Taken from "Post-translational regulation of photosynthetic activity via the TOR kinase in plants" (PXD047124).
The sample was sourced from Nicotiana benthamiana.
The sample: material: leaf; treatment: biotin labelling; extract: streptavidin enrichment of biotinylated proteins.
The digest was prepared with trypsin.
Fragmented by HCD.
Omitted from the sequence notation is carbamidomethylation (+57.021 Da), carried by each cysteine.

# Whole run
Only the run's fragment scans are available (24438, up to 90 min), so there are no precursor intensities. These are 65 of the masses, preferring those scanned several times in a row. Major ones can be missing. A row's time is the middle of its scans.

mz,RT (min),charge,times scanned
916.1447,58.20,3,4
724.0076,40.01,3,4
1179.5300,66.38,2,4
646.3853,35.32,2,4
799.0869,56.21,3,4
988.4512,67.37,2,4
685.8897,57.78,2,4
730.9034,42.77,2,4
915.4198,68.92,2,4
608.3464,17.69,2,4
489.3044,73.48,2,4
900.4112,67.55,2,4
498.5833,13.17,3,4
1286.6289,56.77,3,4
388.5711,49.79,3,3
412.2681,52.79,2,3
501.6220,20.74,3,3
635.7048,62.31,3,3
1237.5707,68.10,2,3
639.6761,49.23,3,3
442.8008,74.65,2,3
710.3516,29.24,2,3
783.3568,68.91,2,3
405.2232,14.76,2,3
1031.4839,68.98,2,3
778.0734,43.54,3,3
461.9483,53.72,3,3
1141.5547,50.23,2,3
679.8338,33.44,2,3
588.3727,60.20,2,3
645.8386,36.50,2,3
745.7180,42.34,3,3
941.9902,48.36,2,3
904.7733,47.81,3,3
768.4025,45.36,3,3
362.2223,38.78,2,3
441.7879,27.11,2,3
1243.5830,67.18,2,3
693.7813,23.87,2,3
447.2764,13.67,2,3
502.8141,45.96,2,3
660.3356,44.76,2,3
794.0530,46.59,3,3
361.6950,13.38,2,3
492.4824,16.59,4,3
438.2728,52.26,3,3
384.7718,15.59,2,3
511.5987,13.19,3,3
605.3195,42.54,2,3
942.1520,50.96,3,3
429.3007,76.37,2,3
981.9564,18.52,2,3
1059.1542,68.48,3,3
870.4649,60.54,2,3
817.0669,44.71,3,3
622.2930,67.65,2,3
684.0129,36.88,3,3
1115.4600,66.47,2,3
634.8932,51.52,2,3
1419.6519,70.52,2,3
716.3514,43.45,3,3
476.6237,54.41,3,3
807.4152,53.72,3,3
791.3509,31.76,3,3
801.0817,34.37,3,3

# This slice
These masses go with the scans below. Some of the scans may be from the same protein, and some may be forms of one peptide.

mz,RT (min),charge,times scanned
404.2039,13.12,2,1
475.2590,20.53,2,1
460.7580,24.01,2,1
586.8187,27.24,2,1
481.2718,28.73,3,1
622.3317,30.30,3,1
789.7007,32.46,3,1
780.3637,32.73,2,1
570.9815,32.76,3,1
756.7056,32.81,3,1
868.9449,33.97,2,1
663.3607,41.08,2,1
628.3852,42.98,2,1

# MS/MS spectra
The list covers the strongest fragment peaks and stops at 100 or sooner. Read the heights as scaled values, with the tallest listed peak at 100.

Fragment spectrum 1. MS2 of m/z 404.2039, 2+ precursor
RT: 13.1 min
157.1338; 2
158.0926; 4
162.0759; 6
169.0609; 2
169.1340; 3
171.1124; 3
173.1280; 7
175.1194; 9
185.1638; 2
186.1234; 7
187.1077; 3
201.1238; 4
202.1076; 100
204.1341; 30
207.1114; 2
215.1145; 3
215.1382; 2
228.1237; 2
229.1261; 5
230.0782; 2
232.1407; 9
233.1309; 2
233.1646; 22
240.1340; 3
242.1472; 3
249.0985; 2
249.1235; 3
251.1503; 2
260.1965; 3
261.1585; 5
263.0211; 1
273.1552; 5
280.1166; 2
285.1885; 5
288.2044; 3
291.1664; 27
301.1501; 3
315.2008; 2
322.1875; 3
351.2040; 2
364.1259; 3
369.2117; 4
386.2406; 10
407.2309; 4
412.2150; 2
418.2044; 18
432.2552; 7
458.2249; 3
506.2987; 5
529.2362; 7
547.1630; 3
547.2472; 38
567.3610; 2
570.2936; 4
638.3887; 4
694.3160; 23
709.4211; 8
What each peak is: 547.2472 = y5, 694.3160 = y6, 233.1646 = a2, 418.2044 = y4, 175.1194 = y1, 232.1407 = y2, 529.2362 = y5-H2O, 261.1585 = b2, 158.0926 = y1-NH3, 215.1145 = y2-NH3
Top hit: LFEGEGR (prob. 98%)

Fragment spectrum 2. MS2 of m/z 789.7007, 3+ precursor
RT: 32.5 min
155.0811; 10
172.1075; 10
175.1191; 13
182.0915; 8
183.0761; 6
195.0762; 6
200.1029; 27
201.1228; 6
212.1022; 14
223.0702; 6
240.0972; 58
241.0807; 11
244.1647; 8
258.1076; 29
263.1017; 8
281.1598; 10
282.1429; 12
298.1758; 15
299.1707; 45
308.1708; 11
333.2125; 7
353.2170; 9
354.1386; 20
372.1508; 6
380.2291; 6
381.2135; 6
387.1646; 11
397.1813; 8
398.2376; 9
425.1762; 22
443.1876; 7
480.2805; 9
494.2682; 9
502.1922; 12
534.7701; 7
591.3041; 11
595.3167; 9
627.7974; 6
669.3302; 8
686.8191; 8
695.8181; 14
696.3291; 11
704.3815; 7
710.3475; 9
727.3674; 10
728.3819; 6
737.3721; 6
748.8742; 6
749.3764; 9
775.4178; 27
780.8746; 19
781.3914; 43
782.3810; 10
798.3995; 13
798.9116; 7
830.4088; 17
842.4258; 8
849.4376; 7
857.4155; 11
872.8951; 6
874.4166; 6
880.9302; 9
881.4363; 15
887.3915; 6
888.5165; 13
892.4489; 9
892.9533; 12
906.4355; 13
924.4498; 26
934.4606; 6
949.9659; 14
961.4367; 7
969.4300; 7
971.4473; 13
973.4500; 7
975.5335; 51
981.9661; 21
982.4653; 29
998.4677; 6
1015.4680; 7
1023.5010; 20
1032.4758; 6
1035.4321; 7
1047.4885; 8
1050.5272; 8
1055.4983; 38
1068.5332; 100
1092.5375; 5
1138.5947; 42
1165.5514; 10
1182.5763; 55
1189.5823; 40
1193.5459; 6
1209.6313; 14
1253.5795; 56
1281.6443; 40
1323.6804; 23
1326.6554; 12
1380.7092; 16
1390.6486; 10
What each peak is: 240.0972 = b2-H2O, 1253.5795 = y11, 1189.5823 = y11-CH4SO, 1055.4983 = y19++, 258.1076 = b2, 982.4653 = y18++ isotope, 924.4498 = y17++, 981.9661 = y18++, 1023.5010 = y19-CH4SO++, 780.8746 = y14++, 830.4088 = y15++, 881.4363 = y16++ isotope, 212.1022 = y3++, 695.8181 = y12++, 949.9659 = y18-CH4SO++, 175.1191 = y1, 502.1922 = b4-H2O, 892.9533 = y17-CH4SO++ isotope, 387.1646 = b3-H2O, 241.0807 = b2-NH3, 308.1708 = int. GIH, 1390.6486 = y12, 892.4489 = y17-CH4SO++, 880.9302 = y16++, 749.3764 = y14-CH4SO++ isotope, 669.3302 = y5, 686.8191 = y12-H2O++, 973.4500 = y18-NH3++, 934.4606 = y8-CH4SO, 998.4677 = y8, 748.8742 = y14-CH4SO++, 1193.5459 = b11-H2O
Top hit: EQFDSTVGIHPSAAEEFVTM(+15.99)R (prob. 99%)

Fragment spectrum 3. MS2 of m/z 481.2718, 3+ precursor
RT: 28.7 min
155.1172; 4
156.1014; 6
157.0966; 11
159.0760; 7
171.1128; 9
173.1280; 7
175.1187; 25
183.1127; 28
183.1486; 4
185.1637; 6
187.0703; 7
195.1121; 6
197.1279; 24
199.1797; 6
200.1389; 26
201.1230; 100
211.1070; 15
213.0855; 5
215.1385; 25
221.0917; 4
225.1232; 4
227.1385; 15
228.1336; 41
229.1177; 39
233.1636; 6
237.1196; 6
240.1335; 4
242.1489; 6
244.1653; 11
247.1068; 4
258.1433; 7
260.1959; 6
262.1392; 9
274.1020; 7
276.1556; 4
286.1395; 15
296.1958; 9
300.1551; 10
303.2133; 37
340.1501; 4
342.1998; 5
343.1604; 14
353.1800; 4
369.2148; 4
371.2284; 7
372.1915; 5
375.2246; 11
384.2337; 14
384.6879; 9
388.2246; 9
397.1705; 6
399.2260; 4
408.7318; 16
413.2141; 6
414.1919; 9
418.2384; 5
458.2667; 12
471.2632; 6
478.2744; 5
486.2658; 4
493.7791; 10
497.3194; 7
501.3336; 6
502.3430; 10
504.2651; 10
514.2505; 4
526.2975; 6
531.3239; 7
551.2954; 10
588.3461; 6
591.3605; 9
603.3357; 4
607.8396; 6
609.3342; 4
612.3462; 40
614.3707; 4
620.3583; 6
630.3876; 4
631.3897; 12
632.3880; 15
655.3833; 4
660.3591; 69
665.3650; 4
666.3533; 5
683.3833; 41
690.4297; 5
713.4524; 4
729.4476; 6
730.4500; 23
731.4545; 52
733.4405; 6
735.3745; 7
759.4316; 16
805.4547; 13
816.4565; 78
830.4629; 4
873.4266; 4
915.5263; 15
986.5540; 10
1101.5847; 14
What each peak is: none
Top hit: no reliable match

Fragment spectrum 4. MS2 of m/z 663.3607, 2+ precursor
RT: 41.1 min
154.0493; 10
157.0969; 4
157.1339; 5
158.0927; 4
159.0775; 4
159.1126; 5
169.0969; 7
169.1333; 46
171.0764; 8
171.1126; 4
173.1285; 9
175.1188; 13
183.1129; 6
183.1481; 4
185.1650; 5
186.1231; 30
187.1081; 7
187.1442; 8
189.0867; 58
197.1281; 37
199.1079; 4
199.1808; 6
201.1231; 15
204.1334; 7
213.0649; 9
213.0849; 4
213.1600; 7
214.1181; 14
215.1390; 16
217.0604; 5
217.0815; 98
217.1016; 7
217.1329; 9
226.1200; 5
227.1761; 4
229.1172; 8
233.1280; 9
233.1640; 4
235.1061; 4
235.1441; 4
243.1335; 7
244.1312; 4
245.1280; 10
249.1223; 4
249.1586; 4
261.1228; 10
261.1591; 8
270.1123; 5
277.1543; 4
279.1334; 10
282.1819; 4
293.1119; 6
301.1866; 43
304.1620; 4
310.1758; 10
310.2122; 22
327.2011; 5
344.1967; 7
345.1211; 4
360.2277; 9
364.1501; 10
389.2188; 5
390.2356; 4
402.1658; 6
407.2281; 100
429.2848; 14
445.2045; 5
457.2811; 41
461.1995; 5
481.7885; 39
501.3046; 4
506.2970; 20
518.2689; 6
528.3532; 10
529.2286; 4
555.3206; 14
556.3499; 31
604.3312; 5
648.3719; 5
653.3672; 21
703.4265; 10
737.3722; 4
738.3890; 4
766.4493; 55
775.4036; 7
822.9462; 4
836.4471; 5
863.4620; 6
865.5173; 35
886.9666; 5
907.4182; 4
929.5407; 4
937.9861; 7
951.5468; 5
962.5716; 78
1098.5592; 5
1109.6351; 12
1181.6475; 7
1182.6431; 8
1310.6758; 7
What each peak is: 407.2281 = y3, 217.0815 = b2, 962.5716 = y8, 189.0867 = a2, 766.4493 = y6, 169.1333 = int. PV-CO, 457.2811 = int. FPVL, 481.7885 = y8++, 197.1281 = int. PV, 865.5173 = y7, 556.3499 = int. PVLFV, 310.2122 = int. PVL, 653.3672 = y5, 506.2970 = y4, 555.3206 = y9++, 1109.6351 = y9, 364.1501 = b3, 245.1280 = int. FP, 261.1228 = int. PY, 310.1758 = y2, 217.1329 = int. FP-CO, 233.1280 = int. PY-CO, 360.2277 = int. VLF, 261.1591 = int. LF, 344.1967 = int. FPV, 213.1600 = int. VL, 185.1650 = int. VL-CO, 389.2188 = y3-H2O, 461.1995 = b4, 233.1640 = int. LF-CO
Top hit: SEFPVLFVPYK (prob. 99%)

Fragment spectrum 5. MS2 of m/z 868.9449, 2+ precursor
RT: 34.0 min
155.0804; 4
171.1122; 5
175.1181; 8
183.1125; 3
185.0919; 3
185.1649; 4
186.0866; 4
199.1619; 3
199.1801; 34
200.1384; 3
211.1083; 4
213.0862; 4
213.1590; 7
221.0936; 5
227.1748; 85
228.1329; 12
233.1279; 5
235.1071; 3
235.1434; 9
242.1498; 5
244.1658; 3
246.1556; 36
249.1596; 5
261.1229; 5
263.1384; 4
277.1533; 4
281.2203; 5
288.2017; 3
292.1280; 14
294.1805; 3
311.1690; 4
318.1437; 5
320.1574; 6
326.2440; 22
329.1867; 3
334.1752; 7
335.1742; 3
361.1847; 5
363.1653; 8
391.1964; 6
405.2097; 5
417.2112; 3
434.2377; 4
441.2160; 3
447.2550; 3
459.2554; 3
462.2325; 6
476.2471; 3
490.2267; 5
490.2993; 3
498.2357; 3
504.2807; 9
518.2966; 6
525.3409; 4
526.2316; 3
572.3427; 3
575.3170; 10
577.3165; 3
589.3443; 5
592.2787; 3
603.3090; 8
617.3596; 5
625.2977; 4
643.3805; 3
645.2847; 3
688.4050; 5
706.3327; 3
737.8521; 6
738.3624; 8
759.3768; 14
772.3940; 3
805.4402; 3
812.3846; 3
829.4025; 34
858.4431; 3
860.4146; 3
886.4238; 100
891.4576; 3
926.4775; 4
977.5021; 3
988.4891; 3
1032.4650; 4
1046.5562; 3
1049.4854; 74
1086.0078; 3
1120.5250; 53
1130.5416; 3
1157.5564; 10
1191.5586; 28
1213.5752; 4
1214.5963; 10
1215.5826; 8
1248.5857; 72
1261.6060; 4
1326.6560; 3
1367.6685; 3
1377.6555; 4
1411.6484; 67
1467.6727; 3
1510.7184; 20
What each peak is: 886.4238 = y8, 227.1748 = b2, 1049.4854 = y9, 1248.5857 = y12, 1411.6484 = y13, 1120.5250 = y10, 246.1556 = y2, 199.1801 = a2, 829.4025 = y7, 1191.5586 = y11, 326.2440 = b3, 1510.7184 = y14, 292.1280 = int. YGA, 235.1434 = int. VY-CO, 175.1181 = y1, 603.3090 = y5, 363.1653 = int. YGAA, 213.1590 = int. LV, 391.1964 = int. VYGA, 320.1574 = int. VYG, 688.4050 = b7, 318.1437 = int. YGP, 361.1847 = y3, 221.0936 = int. YG, 617.3596 = b6, 490.2267 = y4, 263.1384 = int. VY, 155.0804 = int. GP, 185.1649 = int. LV-CO, 1032.4650 = y9-NH3, 706.3327 = y13++, 812.3846 = y7-NH3, 235.1071 = int. AY
Top hit: ILVYGAAYGPELEDAR (prob. 99%)

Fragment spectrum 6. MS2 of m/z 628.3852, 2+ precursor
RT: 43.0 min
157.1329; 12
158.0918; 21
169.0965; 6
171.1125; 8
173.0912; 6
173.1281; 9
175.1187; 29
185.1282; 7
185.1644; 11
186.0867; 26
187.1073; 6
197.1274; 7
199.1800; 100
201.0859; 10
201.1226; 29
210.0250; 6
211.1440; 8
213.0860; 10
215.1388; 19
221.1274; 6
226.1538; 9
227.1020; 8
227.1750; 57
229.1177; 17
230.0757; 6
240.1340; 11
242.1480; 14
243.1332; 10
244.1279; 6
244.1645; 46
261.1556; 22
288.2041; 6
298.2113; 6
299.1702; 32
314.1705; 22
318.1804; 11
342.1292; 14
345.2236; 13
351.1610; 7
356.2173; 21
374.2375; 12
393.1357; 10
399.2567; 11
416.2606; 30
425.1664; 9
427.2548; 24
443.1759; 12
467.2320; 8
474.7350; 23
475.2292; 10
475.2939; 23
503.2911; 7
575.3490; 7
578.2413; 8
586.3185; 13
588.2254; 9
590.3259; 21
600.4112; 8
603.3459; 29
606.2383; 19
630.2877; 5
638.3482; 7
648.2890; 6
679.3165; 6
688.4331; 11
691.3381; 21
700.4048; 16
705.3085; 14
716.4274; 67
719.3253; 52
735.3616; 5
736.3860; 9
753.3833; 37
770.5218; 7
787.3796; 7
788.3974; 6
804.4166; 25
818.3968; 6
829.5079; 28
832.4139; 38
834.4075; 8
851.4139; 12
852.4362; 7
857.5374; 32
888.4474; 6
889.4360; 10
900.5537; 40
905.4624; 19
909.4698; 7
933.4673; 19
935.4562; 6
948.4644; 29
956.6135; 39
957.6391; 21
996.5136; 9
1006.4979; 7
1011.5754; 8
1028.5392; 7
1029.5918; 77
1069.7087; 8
What each peak is: 199.1800 = a2, 1029.5918 = y10, 716.4274 = y7, 227.1750 = b2, 900.5537 = y9, 603.3459 = y6, 829.5079 = y8, 427.2548 = b4, 261.1556 = y3, 314.1705 = int. LEA, 356.2173 = b3, 586.3185 = y6-NH3, 374.2375 = y4, 399.2567 = a4, 1011.5754 = y10-H2O, 244.1279 = y3-NH3, 298.2113 = int. AII, 187.1073 = y2-NH3
Top hit: LLEAIIQTLGGK (prob. 99%)

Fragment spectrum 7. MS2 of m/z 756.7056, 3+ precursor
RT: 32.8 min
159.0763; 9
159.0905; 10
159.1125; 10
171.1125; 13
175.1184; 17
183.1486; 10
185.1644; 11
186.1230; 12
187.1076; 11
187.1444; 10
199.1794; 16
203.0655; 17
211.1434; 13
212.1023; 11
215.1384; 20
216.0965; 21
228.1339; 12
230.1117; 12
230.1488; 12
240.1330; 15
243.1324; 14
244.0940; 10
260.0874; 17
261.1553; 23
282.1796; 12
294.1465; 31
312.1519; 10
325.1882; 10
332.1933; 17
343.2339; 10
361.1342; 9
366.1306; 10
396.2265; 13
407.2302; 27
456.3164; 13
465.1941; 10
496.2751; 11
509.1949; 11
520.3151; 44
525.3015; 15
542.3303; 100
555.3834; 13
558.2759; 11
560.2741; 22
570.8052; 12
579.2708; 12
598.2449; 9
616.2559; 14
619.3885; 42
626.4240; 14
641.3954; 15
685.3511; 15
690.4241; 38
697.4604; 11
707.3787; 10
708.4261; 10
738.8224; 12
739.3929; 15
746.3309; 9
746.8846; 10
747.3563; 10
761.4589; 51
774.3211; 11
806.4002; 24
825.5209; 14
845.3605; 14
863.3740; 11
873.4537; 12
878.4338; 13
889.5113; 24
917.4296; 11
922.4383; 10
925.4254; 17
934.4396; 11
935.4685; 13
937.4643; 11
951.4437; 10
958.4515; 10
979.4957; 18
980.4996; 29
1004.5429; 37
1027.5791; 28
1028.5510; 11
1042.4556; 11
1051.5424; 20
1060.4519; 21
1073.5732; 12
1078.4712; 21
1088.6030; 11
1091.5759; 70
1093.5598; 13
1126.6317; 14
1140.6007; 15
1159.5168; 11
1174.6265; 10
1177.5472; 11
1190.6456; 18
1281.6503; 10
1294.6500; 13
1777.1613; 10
What each peak is: 1091.5759 = y11, 761.4589 = y7, 520.3151 = y4, 619.3885 = y5, 690.4241 = y6, 1004.5429 = y10, 294.1465 = y2, 1027.5791 = y11-CH4SO, 407.2302 = y3, 889.5113 = y9, 1078.4712 = b12, 1060.4519 = b12-H2O, 1190.6456 = y12, 260.0874 = b3, 203.0655 = b2, 616.2559 = b7-H2O, 845.3605 = b10-H2O, 825.5209 = y9-CH4SO, 626.4240 = y6-CH4SO, 555.3834 = y5-CH4SO, 456.3164 = y4-CH4SO, 1073.5732 = y11-H2O, 230.1488 = y2-CH4SO, 230.1117 = int. TAG, 1177.5472 = b13, 697.4604 = y7-CH4SO, 774.3211 = b9-H2O, 1159.5168 = b13-H2O, 863.3740 = b10, 212.1023 = int. TAG-H2O, 244.0940 = int. DGA, 343.2339 = y3-CH4SO, 361.1342 = b4
Top hit: SDGTTTAGTASQVSDGAAAVLLM(+15.99)K (prob. 99%)

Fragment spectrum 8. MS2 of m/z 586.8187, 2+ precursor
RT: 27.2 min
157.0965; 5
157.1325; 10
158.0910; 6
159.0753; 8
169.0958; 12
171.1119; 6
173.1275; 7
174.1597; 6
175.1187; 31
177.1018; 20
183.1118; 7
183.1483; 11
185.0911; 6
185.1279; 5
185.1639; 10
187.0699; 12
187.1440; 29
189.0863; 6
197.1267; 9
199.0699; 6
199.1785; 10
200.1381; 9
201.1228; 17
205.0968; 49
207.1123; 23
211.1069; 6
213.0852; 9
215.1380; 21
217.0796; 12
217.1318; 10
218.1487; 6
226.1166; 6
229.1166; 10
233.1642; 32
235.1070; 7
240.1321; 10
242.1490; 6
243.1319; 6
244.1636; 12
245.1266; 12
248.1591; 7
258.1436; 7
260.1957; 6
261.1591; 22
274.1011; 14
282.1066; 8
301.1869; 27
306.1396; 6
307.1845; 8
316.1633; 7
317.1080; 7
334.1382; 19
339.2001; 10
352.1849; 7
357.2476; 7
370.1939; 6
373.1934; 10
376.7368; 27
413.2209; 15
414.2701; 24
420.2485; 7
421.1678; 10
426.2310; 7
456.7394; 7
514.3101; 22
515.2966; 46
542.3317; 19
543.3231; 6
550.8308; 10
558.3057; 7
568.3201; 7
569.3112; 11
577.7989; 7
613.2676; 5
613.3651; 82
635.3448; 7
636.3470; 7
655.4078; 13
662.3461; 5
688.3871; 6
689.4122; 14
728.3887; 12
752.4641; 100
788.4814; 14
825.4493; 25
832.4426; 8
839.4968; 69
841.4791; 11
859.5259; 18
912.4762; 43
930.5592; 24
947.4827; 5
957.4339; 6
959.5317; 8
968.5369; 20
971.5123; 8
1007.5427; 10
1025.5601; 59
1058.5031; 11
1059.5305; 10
What each peak is: 613.3651 = y5, 912.4762 = y8, 233.1642 = a2, 175.1187 = y1, 825.4493 = y7, 261.1591 = b2, 413.2209 = y7++, 728.3887 = y6, 1059.5305 = y9, 307.1845 = y5++, 456.7394 = y8++, 158.0910 = y1-NH3
Top hit: IFSPDPEVIR (prob. 99%)

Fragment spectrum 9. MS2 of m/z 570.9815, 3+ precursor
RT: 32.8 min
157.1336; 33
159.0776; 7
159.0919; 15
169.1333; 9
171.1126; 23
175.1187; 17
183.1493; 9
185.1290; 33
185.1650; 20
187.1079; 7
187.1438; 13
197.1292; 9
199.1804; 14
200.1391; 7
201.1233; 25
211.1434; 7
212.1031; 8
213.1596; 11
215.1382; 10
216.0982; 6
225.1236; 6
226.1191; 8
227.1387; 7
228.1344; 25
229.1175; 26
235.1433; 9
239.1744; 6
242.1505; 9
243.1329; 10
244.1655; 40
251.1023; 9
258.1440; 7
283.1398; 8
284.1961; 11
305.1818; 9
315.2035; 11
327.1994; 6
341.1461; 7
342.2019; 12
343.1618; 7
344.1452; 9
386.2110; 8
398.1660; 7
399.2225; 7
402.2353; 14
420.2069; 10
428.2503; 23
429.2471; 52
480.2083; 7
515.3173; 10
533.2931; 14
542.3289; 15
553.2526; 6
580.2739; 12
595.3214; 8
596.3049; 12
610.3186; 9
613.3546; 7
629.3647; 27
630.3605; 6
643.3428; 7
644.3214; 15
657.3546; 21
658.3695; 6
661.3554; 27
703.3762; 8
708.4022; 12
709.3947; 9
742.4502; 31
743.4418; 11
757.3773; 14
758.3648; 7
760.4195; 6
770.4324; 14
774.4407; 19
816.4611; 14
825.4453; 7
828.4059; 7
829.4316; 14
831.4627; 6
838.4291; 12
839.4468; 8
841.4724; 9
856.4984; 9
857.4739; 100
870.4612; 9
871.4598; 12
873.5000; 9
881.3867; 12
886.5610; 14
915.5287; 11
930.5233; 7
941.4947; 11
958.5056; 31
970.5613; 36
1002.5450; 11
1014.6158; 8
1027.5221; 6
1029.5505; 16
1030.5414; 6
What each peak is: 661.3554 = y6, 428.2503 = y8-H2O++, 185.1650 = a2, 774.4407 = y7, 644.3214 = y6-NH3, 533.2931 = y5, 838.4291 = b8, 1002.5450 = y9, 213.1596 = b2, 420.2069 = y4, 305.1818 = y3, 873.5000 = y8, 610.3186 = b6, 258.1440 = y5-H2O++, 643.3428 = y6-H2O
Top hit: VIGPNEVEVIQLDGTK (prob. 99%)
Likely interfering peptide: GLIDLNISAPK [z=2] - 171.1126 = b2, 244.1655 = y2, 284.1961 = b3, 315.2035 = y3, 399.2225 = b4, 402.2353 = y4, 515.3173 = y5, 629.3647 = y6, 742.4502 = y7, 857.4739 = y8, 970.5613 = y9

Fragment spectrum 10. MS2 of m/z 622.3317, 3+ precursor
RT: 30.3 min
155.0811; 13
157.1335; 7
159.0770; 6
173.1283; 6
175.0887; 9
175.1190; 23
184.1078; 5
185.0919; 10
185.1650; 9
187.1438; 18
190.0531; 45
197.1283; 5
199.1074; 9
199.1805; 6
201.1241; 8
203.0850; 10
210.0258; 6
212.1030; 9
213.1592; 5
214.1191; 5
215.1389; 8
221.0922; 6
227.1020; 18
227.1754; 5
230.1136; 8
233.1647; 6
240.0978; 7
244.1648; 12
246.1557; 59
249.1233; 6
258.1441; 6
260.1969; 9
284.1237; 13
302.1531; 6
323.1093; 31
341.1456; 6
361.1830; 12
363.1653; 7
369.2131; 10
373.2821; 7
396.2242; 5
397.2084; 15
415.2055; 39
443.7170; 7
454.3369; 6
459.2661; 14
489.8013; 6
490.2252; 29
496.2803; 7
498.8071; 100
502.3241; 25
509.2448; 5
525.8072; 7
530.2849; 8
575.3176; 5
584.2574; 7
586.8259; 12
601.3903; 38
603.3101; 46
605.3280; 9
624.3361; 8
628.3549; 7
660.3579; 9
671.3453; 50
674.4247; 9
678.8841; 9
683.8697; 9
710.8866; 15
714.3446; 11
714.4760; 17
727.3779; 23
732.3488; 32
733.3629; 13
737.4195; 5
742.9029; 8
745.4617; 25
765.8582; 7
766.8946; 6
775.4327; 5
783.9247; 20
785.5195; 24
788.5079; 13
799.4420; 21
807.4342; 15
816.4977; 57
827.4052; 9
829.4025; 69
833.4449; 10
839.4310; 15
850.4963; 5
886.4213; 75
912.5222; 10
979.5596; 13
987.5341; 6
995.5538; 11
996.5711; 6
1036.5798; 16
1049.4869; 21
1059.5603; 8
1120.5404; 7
Against scan 5, this peptide measures about 128.10 Da heavier. Recurring here: that scan's y1, y2, y3, y4, y5, y7, y8 and y9. Shifted by that mass: that scan's b3 to 454.3369 (b4 here), b6 to 745.4617 (b7 here), b7 to 816.4977 (b8 here).
What each peak is: 886.4213 = y8, 829.4025 = y7, 246.1557 = y2, 816.4977 = b8, 603.3101 = y5, 415.2055 = y7++, 732.3488 = y6, 490.2252 = y4, 745.4617 = b7, 175.1190 = y1, 1049.4869 = y9, 1036.5798 = b10, 397.2084 = int. GPEL, 284.1237 = int. GPE, 979.5596 = b9, 361.1830 = y3, 714.3446 = y6-H2O, 674.4247 = b6, 363.1653 = int. YGAA, 443.7170 = y8++, 584.2574 = int. PELED, 454.3369 = b4
Top hit: KILVYGAAYGPELEDAR (prob. 99%)

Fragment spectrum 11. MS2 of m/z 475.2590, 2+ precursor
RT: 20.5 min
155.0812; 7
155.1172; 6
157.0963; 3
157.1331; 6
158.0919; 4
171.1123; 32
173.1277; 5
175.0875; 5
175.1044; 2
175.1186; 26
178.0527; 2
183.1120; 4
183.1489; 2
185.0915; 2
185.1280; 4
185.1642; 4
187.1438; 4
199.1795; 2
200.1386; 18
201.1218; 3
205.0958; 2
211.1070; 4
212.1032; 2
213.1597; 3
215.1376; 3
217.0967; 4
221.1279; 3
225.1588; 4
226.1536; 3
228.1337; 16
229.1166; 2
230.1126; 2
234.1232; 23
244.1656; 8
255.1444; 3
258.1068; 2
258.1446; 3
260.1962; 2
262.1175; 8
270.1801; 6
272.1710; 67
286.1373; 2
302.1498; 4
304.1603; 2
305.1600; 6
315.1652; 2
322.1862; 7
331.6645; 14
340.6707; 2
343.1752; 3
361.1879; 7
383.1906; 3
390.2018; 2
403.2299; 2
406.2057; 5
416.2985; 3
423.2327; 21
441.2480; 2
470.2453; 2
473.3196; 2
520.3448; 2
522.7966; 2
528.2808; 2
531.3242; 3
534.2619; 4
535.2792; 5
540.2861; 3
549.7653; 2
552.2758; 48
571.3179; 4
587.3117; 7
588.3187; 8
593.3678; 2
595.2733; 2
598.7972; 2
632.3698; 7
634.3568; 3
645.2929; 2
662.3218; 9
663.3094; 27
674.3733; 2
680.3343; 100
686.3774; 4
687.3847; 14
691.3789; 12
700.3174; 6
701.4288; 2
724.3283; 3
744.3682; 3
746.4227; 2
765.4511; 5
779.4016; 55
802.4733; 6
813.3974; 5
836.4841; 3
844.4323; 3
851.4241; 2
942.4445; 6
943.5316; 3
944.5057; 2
What each peak is: 680.3343 = y5, 779.4016 = y6, 552.2758 = y4, 171.1123 = b2, 663.3094 = y5-NH3, 175.1186 = y1, 423.2327 = y3, 200.1386 = int. VQ-CO, 228.1337 = int. VQ, 331.6645 = y5-H2O++, 662.3218 = y5-H2O, 322.1862 = y2, 270.1801 = b3, 305.1600 = y2-NH3, 406.2057 = y3-NH3, 534.2619 = y4-H2O, 158.0919 = y1-NH3, 185.1642 = int. LV-CO, 213.1597 = int. LV, 258.1068 = int. QE, 230.1126 = int. QE-CO, 390.2018 = y6++, 340.6707 = y5++
Top hit: GLVQETFR (prob. 99%)

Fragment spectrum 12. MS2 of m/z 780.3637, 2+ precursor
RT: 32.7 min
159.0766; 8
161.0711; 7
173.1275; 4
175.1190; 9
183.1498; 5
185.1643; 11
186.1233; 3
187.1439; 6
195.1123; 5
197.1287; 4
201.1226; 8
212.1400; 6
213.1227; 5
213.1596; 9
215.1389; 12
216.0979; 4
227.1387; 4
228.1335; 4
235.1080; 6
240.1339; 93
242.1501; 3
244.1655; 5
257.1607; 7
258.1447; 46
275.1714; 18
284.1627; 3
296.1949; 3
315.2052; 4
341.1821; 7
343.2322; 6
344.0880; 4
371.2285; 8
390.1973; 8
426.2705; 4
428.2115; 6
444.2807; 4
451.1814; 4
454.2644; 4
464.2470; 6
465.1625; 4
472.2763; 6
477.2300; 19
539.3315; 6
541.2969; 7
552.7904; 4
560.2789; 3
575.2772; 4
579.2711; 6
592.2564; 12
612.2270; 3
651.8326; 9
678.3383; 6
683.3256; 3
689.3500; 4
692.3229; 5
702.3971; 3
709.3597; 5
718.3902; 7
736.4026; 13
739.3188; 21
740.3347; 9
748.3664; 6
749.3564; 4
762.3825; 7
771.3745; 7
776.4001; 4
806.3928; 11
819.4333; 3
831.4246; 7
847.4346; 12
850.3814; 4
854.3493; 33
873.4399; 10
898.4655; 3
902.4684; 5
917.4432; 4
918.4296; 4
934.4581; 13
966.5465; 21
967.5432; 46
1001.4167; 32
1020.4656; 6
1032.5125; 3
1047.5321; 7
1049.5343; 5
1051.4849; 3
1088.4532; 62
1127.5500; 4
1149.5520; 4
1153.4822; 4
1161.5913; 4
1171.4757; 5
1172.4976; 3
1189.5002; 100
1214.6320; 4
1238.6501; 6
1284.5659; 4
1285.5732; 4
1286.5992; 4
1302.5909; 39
What each peak is: 1189.5002 = y10, 240.1339 = b3-H2O, 1088.4532 = y9, 258.1447 = b3, 1302.5909 = y11, 854.3493 = y7, 1001.4167 = y8, 739.3188 = y6, 477.2300 = y4, 275.1714 = y2, 592.2564 = y5, 215.1389 = int. LT, 185.1643 = int. VL-CO, 213.1596 = int. VL, 159.0766 = b2, 371.2285 = b4, 201.1226 = int. TV, 390.1973 = y3, 257.1607 = y2-H2O, 541.2969 = b6-H2O, 343.2322 = a4, 187.1439 = int. LT-CO, 472.2763 = b5, 235.1080 = int. SF, 692.3229 = y12-H2O++, 444.2807 = a5, 197.1287 = int. LT-H2O, 451.1814 = int. TSFD, 454.2644 = b5-H2O, 1285.5732 = y11-H2O isotope, 1284.5659 = y11-H2O, 465.1625 = int. DFDS, 173.1275 = int. TV-CO
Top hit: GTVLTSFDFDSDQK (prob. 99%)

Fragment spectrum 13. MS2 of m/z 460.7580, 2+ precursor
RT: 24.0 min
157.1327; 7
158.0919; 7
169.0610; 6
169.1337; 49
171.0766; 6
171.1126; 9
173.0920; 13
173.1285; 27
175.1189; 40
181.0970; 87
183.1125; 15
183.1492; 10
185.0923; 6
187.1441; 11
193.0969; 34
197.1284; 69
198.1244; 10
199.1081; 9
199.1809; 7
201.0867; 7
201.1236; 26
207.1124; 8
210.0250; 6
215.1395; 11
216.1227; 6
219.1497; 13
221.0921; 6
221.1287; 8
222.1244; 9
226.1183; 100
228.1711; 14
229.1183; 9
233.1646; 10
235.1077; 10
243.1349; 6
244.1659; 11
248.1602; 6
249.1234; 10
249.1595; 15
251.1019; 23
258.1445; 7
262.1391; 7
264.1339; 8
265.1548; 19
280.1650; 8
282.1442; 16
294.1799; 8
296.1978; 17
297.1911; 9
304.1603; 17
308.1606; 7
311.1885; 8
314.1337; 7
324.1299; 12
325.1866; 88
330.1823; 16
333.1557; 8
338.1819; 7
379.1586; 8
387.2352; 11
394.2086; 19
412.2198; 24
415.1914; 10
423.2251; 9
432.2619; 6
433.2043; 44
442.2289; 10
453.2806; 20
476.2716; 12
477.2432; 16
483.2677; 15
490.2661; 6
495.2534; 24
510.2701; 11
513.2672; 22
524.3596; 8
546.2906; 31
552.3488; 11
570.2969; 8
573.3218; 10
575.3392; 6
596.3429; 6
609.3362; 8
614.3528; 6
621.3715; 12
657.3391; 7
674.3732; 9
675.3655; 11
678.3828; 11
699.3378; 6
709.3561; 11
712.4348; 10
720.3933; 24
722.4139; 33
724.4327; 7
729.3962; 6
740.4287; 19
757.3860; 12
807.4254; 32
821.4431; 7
What each peak is: 807.4254 = y7, 173.1285 = a2, 201.1236 = b2, 720.3933 = y6, 330.1823 = b3-H2O, 183.1125 = b2-H2O, 442.2289 = y4-H2O, 573.3218 = y5, 262.1391 = y2
Top hit: LSFIPTDK (prob. 65%); alternatively none of these (prob. 35%)

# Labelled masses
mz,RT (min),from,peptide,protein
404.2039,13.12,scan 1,LFEGEGR,Glutathione reductase (A0A1U7X1E6)
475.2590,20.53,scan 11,GLVQETFR,a variant or close relative of Isoflavone 2'-hydroxylase-like (A0A1U7YBQ6)
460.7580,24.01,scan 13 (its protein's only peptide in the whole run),LSFIPTDK (uncertain),"Photosynthetic NDH subunit of lumenal location 1, chloroplastic isoform X1 (A0AC58SLB9), if the peptide is right (rests on one peptide)"
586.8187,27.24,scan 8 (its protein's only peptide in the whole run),IFSPDPEVIR,"MATE efflux family protein 4, chloroplastic-like (A0A1U7WZW7) (rests on one peptide)"
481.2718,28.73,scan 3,unknown,-
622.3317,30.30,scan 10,KILVYGAAYGPELEDAR,Glutathione reductase (A0A1U7X1E6)
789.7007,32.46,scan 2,EQFDSTVGIHPSAAEEFVTM(+15.99)R,Glutathione reductase (A0A1U7X1E6)
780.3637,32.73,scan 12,GTVLTSFDFDSDQK,monodehydroascorbate reductase (NADH) (A0A1U7VK36)
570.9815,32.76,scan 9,VIGPNEVEVIQLDGTK,Glutathione reductase (A0A1U7X1E6)
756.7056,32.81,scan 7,SDGTTTAGTASQVSDGAAAVLLM(+15.99)K,acetyl-CoA C-acyltransferase (A0A1U7YAL7)
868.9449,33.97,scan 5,ILVYGAAYGPELEDAR,Glutathione reductase (A0A1U7X1E6)
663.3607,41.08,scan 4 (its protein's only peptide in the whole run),SEFPVLFVPYK,Protein SSUH2 homolog isoform X1 (A0A1U7WIG7) (rests on one peptide)
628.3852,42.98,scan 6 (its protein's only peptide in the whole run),LLEAIIQTLGGK,Uncharacterized protein LOC104228746 (A0A1U7WLX7) (rests on one peptide)

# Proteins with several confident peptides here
- Scans 1, 2, 5, 9 and 10: 5 peptides of Glutathione reductase (LOC104234154, A0A1U7X1E6, Nicotiana sylvestris). These scans cover residues 98-114, 157-179 and 479-499 of its 514 residues.